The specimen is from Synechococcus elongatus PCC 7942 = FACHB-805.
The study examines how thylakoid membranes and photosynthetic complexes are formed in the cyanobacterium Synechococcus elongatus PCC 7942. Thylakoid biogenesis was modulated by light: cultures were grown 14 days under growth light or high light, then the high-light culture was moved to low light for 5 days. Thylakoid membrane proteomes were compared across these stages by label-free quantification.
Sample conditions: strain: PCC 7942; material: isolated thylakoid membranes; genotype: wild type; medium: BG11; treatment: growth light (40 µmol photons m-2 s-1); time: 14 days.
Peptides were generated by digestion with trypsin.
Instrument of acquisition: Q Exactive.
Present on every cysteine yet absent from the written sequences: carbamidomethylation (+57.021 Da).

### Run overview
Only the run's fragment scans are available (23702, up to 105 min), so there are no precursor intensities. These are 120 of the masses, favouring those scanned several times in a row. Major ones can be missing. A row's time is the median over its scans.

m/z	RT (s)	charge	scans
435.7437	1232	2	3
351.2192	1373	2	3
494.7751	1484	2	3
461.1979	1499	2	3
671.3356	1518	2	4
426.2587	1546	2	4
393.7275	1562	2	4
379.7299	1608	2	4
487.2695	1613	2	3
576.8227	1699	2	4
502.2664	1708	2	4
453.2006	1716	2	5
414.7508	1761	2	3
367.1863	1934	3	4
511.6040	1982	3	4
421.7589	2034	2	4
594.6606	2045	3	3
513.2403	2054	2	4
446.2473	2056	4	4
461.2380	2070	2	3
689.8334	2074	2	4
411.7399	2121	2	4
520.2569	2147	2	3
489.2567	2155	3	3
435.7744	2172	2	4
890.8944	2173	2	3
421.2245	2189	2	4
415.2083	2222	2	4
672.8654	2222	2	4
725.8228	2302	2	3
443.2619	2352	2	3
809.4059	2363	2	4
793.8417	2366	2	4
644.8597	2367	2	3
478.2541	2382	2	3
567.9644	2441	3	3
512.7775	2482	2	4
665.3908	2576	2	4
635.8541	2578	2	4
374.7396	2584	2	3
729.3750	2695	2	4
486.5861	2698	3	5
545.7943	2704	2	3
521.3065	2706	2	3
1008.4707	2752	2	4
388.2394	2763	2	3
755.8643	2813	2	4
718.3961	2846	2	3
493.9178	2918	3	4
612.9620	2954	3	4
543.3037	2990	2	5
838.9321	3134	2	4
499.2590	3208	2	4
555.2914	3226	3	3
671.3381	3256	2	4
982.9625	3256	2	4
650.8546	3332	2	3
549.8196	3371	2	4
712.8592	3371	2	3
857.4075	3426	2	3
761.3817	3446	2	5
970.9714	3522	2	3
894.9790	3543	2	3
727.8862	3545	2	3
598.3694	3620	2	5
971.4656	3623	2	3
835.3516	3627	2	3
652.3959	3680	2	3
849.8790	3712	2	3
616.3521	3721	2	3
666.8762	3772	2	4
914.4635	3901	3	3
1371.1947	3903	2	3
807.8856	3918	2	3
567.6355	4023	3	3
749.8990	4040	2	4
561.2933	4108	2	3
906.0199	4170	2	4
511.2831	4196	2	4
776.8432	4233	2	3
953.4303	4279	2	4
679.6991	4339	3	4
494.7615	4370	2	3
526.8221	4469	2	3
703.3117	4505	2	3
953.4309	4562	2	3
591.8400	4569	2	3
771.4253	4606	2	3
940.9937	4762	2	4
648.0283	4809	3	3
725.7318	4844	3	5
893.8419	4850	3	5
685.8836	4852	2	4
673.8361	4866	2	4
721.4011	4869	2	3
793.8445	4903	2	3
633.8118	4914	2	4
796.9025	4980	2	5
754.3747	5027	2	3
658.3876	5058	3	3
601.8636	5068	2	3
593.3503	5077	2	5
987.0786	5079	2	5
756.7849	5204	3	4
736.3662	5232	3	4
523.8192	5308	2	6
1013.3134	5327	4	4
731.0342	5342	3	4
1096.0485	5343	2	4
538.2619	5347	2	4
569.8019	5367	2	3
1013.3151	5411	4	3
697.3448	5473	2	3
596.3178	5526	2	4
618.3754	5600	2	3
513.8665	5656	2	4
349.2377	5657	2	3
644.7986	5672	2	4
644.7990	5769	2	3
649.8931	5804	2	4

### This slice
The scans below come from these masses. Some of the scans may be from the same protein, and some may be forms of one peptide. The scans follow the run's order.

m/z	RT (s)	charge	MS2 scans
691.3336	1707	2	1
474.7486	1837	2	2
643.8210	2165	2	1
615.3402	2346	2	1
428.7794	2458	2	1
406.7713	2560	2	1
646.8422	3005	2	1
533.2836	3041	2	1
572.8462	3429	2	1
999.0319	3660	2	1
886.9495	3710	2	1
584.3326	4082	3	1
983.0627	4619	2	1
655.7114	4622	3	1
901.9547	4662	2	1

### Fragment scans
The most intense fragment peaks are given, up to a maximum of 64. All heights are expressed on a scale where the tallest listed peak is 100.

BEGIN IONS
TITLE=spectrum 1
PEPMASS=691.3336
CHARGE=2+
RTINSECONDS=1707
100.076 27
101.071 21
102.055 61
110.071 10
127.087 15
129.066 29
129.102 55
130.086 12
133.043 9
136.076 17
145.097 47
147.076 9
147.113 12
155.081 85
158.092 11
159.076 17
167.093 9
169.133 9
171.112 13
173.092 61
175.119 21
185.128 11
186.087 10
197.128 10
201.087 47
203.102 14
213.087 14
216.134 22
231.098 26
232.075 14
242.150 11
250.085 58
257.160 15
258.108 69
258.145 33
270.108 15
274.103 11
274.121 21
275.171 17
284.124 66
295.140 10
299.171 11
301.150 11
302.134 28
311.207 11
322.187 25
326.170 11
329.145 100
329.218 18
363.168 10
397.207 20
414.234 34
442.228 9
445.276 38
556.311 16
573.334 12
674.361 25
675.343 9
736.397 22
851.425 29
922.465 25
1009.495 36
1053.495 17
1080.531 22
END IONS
Peak annotations:
- y1, 147.113
- y2, 275.171
- y4, 445.276
- y5, 573.334
- y6, 736.397
- y7, 851.425
- y8, 922.465
- y9, 1009.495
- y10, 1080.531
- b2, 173.092
- b3, 302.134
- y1-H2O, 129.102
- y1-NH3, 130.086
- y2-H2O, 257.160
- y2-NH3, 258.145
- y5-NH3, 556.311
- b2-H2O, 155.081
- b3-H2O, 284.124
- a2, 145.097
- int SAD, 274.103
- int QGL, 299.171
- immonium Q, 101.071
- immonium E, 102.055
- immonium Y, 136.076
Proposed peptide: ATEASADYQGLQK
Confidence: almost certain, 99%
From: Cold shock protein (Synpcc7942_1911, Q31LX8)

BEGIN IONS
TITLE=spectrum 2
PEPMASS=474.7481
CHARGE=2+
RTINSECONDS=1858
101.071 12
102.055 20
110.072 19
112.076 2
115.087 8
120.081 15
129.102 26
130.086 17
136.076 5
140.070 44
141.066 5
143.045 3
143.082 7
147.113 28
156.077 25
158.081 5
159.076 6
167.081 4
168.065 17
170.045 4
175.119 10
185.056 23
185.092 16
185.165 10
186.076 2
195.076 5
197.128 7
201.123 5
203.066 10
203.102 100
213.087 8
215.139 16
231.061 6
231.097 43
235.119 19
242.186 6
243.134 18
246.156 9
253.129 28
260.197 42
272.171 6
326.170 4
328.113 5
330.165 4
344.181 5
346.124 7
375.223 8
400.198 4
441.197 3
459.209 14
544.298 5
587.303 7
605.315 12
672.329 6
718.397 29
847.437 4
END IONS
Peak annotations:
- y1, 147.113
- y2, 260.197
- y3, 375.223
- y5, 605.315
- y6, 718.397
- y7, 847.437
- b2, 231.097
- b3, 344.181
- y1-H2O, 129.102
- y1-NH3, 130.086
- y2-H2O, 242.186
- y5-H2O, 587.303
- b2-H2O, 213.087
- b3-H2O, 326.170
- a2, 203.102
- int ETD-H2O, 328.113
- int TDL, 330.165
- int ETD, 346.124
- int LETD, 459.209
- immonium E, 102.055
Proposed peptide: TELETDLK
Confidence: almost certain, 99%
From: Cold shock protein (Synpcc7942_1911, Q31LX8)

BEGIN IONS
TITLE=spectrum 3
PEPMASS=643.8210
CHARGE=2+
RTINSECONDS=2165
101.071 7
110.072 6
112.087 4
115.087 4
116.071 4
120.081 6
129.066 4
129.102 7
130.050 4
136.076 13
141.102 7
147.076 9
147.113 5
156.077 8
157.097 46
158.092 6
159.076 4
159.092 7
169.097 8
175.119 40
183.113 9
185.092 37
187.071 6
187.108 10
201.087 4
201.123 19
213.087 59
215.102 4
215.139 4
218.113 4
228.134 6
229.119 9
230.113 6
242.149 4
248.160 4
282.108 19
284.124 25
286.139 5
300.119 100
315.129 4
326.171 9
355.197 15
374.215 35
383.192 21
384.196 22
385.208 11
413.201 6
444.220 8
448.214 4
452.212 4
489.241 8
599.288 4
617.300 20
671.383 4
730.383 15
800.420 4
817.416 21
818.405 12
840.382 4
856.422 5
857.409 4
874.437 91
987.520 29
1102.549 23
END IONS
Peak annotations:
- y1, 175.119
- y3, 374.215
- y4, 489.241
- y5, 617.300
- y6, 730.383
- y7, 817.416
- y8, 874.437
- y9, 987.520
- y10, 1102.549
- b2, 185.092
- b3, 300.119
- b4, 413.201
- y1-NH3, 158.092
- y5-H2O, 599.288
- y8-H2O, 856.422
- y8-NH3, 857.409
- b3-H2O, 282.108
- b5-H2O, 452.212
- a2, 157.097
- a4, 385.208
- int DA-CO, 159.076
- int SI-H2O, 183.113
- int DA, 187.071
- int SI, 201.123
- int PD, 213.087
- int DL, 229.119
- int IQ, 242.149
- int DLG, 286.139
- int QDA, 315.129
- int PDL, 326.171
- int PDLG, 383.192
- immonium Q, 101.071
- immonium R-NH3, 112.087
Proposed peptide: SPDLGSIQDAQR
Confidence: almost certain, 99%
From: Cold shock protein (Synpcc7942_1911, Q31LX8)

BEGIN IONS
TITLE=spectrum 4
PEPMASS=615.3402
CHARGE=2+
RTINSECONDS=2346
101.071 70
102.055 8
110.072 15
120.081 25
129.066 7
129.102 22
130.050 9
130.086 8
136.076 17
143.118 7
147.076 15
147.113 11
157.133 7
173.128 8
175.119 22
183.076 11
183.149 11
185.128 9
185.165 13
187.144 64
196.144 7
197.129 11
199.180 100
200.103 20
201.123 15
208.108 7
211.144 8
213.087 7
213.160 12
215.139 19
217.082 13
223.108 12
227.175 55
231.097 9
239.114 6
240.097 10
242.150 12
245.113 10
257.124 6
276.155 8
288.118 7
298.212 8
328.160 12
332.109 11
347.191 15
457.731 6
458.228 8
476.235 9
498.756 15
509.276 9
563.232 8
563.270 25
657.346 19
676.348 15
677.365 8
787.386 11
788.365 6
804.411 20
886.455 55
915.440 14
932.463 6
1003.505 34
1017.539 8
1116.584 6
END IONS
Peak annotations:
- y1, 147.113
- y2, 276.155
- y3, 347.191
- y4, 476.235
- y5, 563.270
- y6, 676.348
- y7, 804.411
- y8, 932.463
- y9, 1003.505
- y10, 1116.584
- b2, 227.175
- b3, 298.212
- y1-H2O, 129.102
- y1-NH3, 130.086
- y4-H2O, 458.228
- y7-NH3, 787.386
- y8-NH3, 915.440
- y8-H2O^2, 457.731
- a2, 199.180
- int SEA, 288.118
- int AQQ, 328.160
- immonium Q, 101.071
- immonium E, 102.055
Proposed peptide: LLAQQLSEAEK
Confidence: almost certain, 99%
From: Cold shock protein (Synpcc7942_1911, Q31LX8)

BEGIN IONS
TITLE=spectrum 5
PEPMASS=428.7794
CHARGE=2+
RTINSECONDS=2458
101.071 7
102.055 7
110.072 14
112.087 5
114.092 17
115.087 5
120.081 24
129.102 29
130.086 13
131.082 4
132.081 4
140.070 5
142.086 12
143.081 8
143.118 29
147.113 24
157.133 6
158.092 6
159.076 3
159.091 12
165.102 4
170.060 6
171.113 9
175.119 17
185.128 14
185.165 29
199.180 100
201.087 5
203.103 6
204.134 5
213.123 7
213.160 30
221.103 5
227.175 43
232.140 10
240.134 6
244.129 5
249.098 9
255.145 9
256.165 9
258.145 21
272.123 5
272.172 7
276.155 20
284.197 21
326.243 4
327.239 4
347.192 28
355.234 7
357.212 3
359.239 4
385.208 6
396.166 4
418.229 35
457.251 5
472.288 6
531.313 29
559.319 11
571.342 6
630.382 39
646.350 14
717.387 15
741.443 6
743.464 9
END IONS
Peak annotations:
- y1, 175.119
- y5, 630.382
- y6, 743.464
- b2, 227.175
- b3, 284.197
- y1-NH3, 158.092
- a2, 199.180
- immonium R-NH3, 112.087
Proposed peptide: LIGRKNR
Confidence: less likely, 30%
From: Cold shock protein (Synpcc7942_1911, Q31LX8), if the peptide is right

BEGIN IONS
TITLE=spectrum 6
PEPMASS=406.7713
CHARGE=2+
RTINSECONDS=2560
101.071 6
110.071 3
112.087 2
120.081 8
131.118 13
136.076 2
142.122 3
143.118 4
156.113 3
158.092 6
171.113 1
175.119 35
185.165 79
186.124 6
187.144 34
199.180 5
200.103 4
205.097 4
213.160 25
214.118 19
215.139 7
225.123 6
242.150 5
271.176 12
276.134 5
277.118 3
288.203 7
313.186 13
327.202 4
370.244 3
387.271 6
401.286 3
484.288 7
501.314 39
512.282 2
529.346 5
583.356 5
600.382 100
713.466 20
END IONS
Peak annotations:
- y1, 175.119
- y2, 288.203
- y3, 387.271
- y4, 501.314
- y5, 600.382
- y6, 713.466
- b2, 213.160
- y1-NH3, 158.092
- y2-NH3, 271.176
- y3-NH3, 370.244
- y4-NH3, 484.288
- y5-NH3, 583.356
- a2, 185.165
- int VN-CO, 186.124
- int VN, 214.118
- int VNV, 313.186
- int LVN, 327.202
- immonium R-NH3, 112.087
Proposed peptide: VLVNVLR
Confidence: almost certain, 99%
From: Cold shock protein (Synpcc7942_1911, Q31LX8)

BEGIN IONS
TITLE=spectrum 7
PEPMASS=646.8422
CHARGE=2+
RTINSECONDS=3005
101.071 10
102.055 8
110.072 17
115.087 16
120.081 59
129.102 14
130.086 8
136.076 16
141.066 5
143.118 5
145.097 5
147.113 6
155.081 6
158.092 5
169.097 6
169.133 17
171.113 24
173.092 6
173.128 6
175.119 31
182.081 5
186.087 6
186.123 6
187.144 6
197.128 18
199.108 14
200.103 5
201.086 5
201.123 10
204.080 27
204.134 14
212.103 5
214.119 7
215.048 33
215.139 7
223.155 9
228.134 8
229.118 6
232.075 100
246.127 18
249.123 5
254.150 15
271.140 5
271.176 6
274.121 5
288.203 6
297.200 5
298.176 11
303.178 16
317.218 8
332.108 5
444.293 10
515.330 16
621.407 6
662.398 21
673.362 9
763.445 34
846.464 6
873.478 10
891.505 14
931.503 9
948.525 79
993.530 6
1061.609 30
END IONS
Peak annotations:
- y1, 175.119
- y2, 288.203
- y4, 444.293
- y5, 515.330
- y6, 662.398
- y7, 763.445
- y8, 891.505
- y9, 948.525
- y10, 1061.609
- b2, 232.075
- y1-NH3, 158.092
- y2-NH3, 271.176
- y9-NH3, 931.503
- a2, 204.080
- int IG-CO, 143.118
- int IG, 171.113
- int GQ, 186.087
- int AGV, 228.134
- int CI-CO, 246.127
- int TF, 249.123
- int CI, 274.121
- immonium Q, 101.071
- immonium F, 120.081
Proposed peptide: ACIGQTFAGVIR
Confidence: almost certain, 99%
From: Cold shock protein (Synpcc7942_1911, Q31LX8)

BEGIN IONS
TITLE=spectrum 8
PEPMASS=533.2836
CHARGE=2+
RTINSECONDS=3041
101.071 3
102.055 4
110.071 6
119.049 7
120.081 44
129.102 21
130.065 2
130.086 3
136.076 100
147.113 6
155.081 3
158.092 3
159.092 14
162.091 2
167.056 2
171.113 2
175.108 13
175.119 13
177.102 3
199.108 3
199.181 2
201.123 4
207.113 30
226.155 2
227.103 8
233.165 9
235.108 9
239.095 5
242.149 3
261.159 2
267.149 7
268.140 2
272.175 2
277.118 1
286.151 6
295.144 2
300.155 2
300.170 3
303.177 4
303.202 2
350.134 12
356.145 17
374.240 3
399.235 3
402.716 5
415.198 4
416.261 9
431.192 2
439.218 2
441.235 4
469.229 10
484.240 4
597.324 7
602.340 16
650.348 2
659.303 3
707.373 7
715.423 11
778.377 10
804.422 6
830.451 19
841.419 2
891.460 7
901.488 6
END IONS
Peak annotations:
- y1, 175.119
- y2, 303.177
- y3, 416.261
- y4, 602.340
- y5, 715.423
- y6, 830.451
- y7, 901.488
- b2, 235.108
- b3, 350.134
- y1-NH3, 158.092
- y2-NH3, 286.151
- y3-NH3, 399.235
- a2, 207.113
- int LQ, 242.149
- int LW-CO, 272.175
- int ADL, 300.155
- int LW, 300.170
- int DLW, 415.198
- immonium Q, 101.071
- immonium Y, 136.076
- immonium W, 159.092
Proposed peptide: YADLWLQR isolated at M+1
Confidence: almost certain, 99%
From: Cold shock protein (Synpcc7942_1911, Q31LX8)

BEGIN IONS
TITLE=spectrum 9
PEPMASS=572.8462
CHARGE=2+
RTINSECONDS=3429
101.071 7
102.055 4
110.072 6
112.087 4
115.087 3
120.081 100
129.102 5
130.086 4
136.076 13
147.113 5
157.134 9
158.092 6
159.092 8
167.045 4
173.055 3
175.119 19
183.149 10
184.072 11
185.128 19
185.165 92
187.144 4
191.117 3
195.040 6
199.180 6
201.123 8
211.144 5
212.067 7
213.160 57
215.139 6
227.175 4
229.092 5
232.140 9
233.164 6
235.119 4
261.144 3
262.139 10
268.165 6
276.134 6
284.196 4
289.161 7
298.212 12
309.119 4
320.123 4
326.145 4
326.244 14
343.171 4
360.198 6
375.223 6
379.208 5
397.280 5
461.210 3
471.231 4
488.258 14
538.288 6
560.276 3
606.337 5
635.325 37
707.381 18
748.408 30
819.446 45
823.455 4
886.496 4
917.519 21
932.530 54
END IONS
Peak annotations:
- y1, 175.119
- y2, 232.140
- y3, 360.198
- y4, 488.258
- y5, 635.325
- y6, 748.408
- y7, 819.446
- y8, 932.530
- b2, 213.160
- b3, 326.244
- b4, 397.280
- y1-NH3, 158.092
- y3-NH3, 343.171
- y4-NH3, 471.231
- a2, 185.165
- int LA-CO, 157.134
- int LA, 185.128
- int IL-CO, 199.180
- int IL, 227.175
- int FQ, 276.134
- int ILA, 298.212
- immonium Q, 101.071
- immonium R-NH3, 112.087
- immonium F, 120.081
Proposed peptide: VILALFQQGR
Confidence: almost certain, 99%
From: Cold shock protein (Synpcc7942_1911, Q31LX8)

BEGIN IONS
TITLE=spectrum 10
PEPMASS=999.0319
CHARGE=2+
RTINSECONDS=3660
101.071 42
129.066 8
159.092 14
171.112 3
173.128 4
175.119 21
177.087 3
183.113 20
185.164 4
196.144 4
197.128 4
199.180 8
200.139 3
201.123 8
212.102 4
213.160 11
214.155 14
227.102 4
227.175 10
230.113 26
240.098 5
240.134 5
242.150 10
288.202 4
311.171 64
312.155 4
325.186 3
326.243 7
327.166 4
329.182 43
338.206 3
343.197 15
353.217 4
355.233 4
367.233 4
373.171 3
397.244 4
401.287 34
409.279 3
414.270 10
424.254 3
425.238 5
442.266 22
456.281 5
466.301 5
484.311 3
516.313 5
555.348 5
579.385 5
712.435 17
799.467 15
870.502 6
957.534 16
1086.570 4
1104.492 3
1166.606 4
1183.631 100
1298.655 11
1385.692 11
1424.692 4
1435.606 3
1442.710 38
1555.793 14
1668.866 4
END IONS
Peak annotations:
- y1, 175.119
- y2, 288.202
- y3, 401.287
- y4, 516.313
- y6, 712.435
- y7, 799.467
- y8, 870.502
- y9, 957.534
- y10, 1086.570
- y11, 1183.631
- y12, 1298.655
- y13, 1385.692
- y14, 1442.710
- y15, 1555.793
- y16, 1668.866
- b2, 201.123
- b3, 329.182
- b4, 442.266
- b5, 555.348
- y11-NH3, 1166.606
- y14-H2O, 1424.692
- b2-H2O, 183.113
- b3-H2O, 311.171
- b3-NH3, 312.155
- b4-H2O, 424.254
- b4-NH3, 425.238
- a2, 173.128
- a4, 414.270
- int LG, 171.112
- int PV, 197.128
- int IL-CO, 199.180
- int TQ-H2O, 212.102
- int QI-CO, 214.155
- int PE, 227.102
- int IL, 227.175
- int TQ, 230.113
- int QI, 242.150
- int TQI-H2O, 325.186
- int TQI, 343.197
- int QIL, 355.233
- int LGSD, 373.171
- int TQIL, 456.281
- immonium Q, 101.071
Proposed peptide: VTQILGSDPESASPVDLIR
Confidence: almost certain, 99%
From: Cold shock protein (Synpcc7942_1911, Q31LX8)

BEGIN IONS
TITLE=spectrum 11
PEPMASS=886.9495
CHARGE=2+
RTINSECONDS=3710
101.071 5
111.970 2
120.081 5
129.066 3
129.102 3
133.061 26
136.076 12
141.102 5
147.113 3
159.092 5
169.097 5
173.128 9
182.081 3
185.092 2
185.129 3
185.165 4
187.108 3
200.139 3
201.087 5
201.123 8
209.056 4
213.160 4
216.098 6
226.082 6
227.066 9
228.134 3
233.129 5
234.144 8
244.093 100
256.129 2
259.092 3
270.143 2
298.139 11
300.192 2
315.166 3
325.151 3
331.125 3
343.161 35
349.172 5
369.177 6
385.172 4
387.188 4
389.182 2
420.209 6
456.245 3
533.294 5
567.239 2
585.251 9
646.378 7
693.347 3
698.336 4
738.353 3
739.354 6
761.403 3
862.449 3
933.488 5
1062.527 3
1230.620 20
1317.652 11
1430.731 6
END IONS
Peak annotations:
- y1, 147.113
- y2, 234.144
- y3, 349.172
- y4, 420.209
- y5, 533.294
- y6, 646.378
- y7, 761.403
- y8, 862.449
- y9, 933.488
- y10, 1062.527
- y12, 1230.620
- y13, 1317.652
- y14, 1430.731
- b2, 244.093
- b3, 343.161
- b4, 456.245
- y1-H2O, 129.102
- b2-H2O, 226.082
- b2-NH3, 227.066
- b3-H2O, 325.151
- a2, 216.098
- a3, 315.166
- int PA-CO, 141.102
- int PA, 169.097
- int LS-CO, 173.128
- int SP, 185.092
- int LA, 185.129
- int VL-CO, 185.165
- int QV-CO, 200.139
- int AE, 201.087
- int LS, 201.123
- int VL, 213.160
- int QV, 228.134
- int SPA, 256.129
- int PAE, 298.139
- int VLS, 300.192
- int PAEA, 369.177
- int SPAE, 385.172
- int LADS, 387.188
- int PAEATD, 585.251
- immonium Q, 101.071
Proposed peptide: DQVLSPAEATDLLADSK
Confidence: almost certain, 99%
From: Cold shock protein (Synpcc7942_1911, Q31LX8)

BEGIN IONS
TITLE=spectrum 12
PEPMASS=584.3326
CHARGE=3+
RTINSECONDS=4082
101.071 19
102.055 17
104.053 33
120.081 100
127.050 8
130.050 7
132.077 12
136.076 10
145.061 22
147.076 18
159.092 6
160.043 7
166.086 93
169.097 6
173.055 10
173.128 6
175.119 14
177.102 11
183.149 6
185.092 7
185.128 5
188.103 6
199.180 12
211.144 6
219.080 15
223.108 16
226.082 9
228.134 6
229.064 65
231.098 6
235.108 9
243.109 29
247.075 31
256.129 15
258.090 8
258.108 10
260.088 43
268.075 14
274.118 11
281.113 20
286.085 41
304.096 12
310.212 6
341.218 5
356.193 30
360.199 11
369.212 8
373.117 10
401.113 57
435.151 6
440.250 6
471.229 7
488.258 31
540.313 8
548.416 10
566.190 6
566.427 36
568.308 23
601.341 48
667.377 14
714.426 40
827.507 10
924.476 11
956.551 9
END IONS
Peak annotations:
- y1, 175.119
- y3, 360.199
- y4, 488.258
- y5, 601.341
- y6, 714.426
- y7, 827.507
- y8, 956.551
- b2, 185.092
- b3, 256.129
- b4, 369.212
- b5, 440.250
- b7, 568.308
- b8, 667.377
- b10, 924.476
- y4-NH3, 471.229
- a3, 228.134
- a4, 341.218
- a7, 540.313
- int GAVQ, 356.193
- immonium Q, 101.071
- immonium E, 102.055
Proposed peptide: SPAIAGAVQEILIQANR
Confidence: almost certain, 99%
From: Cold shock protein (Synpcc7942_1911, Q31LX8)

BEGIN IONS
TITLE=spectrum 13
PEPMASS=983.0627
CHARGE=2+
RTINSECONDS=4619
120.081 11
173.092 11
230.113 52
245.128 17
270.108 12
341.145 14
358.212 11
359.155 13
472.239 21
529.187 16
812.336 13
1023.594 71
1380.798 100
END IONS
Peak annotations:
- y10, 1023.594
- y13, 1380.798
- b5, 472.239
- int TA, 173.092
- int TQ, 230.113
- int PF, 245.128
- int LPF, 358.212
- int GETA, 359.155
- immonium F, 120.081
Proposed peptide: LGETALPFLPPVLTQGVGR
Confidence: about even, 60%
From: Cold shock protein (Synpcc7942_1911, Q31LX8), if the peptide is right

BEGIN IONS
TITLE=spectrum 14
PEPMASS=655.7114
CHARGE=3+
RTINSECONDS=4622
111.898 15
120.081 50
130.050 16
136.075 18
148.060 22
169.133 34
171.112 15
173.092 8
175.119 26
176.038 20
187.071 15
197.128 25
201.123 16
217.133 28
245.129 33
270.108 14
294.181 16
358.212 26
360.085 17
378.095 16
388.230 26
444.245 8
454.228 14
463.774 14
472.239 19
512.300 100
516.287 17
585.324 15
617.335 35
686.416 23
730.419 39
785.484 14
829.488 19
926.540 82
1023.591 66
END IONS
Peak annotations:
- y1, 175.119
- y4, 388.230
- y5, 516.287
- y6, 617.335
- y7, 730.419
- y8, 829.488
- y9, 926.540
- y9^2, 463.774
- y10, 1023.591
- y10^2, 512.300
- b2, 171.112
- b5, 472.239
- b6, 585.324
- b5-H2O, 454.228
- a5, 444.245
- int PV-CO, 169.133
- int TA, 173.092
- int GE, 187.071
- int PV, 197.128
- int PF-CO, 217.133
- int PF, 245.129
- int PPV, 294.181
- int LPF, 358.212
- immonium F, 120.081
Proposed peptide: LGETALPFLPPVLTQGVGR
Confidence: almost certain, 99%
From: Cold shock protein (Synpcc7942_1911, Q31LX8)

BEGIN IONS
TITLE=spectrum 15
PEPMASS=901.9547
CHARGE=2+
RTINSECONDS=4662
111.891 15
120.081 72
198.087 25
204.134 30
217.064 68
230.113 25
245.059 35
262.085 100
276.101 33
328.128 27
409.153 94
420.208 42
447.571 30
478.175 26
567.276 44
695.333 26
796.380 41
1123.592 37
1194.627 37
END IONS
Peak annotations:
- y2, 204.134
- y4, 420.208
- y5, 567.276
- y6, 695.333
- y7, 796.380
- y10, 1123.592
- y11, 1194.627
- b2, 262.085
- b3, 409.153
- b2-CH4SO, 198.087
- b2-NH3, 245.059
- b4-H2O, 478.175
- int TQ, 230.113
- immonium F, 120.081
Proposed peptide: M[+15.9949]NFSIATLLTQFSEGK
Confidence: almost certain, 99%
From: Cold shock protein (Synpcc7942_1911, Q31LX8)

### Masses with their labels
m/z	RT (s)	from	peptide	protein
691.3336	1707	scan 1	ATEASADYQGLQK	Cold shock protein (Q31LX8)
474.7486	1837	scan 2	TELETDLK	Cold shock protein (Q31LX8)
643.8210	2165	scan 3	SPDLGSIQDAQR	Cold shock protein (Q31LX8)
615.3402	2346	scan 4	LLAQQLSEAEK	Cold shock protein (Q31LX8)
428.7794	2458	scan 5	LIGRKNR (only a guess)	Cold shock protein (Q31LX8), if the peptide is right
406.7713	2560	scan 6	VLVNVLR	Cold shock protein (Q31LX8)
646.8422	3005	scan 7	ACIGQTFAGVIR	Cold shock protein (Q31LX8)
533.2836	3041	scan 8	YADLWLQR isolated at M+1	Cold shock protein (Q31LX8)
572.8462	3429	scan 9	VILALFQQGR	Cold shock protein (Q31LX8)
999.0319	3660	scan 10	VTQILGSDPESASPVDLIR	Cold shock protein (Q31LX8)
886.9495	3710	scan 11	DQVLSPAEATDLLADSK	Cold shock protein (Q31LX8)
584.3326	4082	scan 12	SPAIAGAVQEILIQANR	Cold shock protein (Q31LX8)
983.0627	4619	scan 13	LGETALPFLPPVLTQGVGR (uncertain)	Cold shock protein (Q31LX8), if the peptide is right
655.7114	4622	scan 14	LGETALPFLPPVLTQGVGR	Cold shock protein (Q31LX8)
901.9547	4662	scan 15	M[+15.9949]NFSIATLLTQFSEGK	Cold shock protein (Q31LX8)

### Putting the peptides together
- Scans 1, 2, 3, 4, 6, 7, 8, 9, 10, 11, 12, 14 and 15: 13 peptides of Cold shock protein (Synpcc7942_1911, Q31LX8). These scans cover residues 1-16, 107-113, 197-215, 312-330, 365-381, 431-447, 467-478, 555-572, 605-623, 625-637 and 643-654 of its 745 residues. Scans 5 and 13 may belong here too.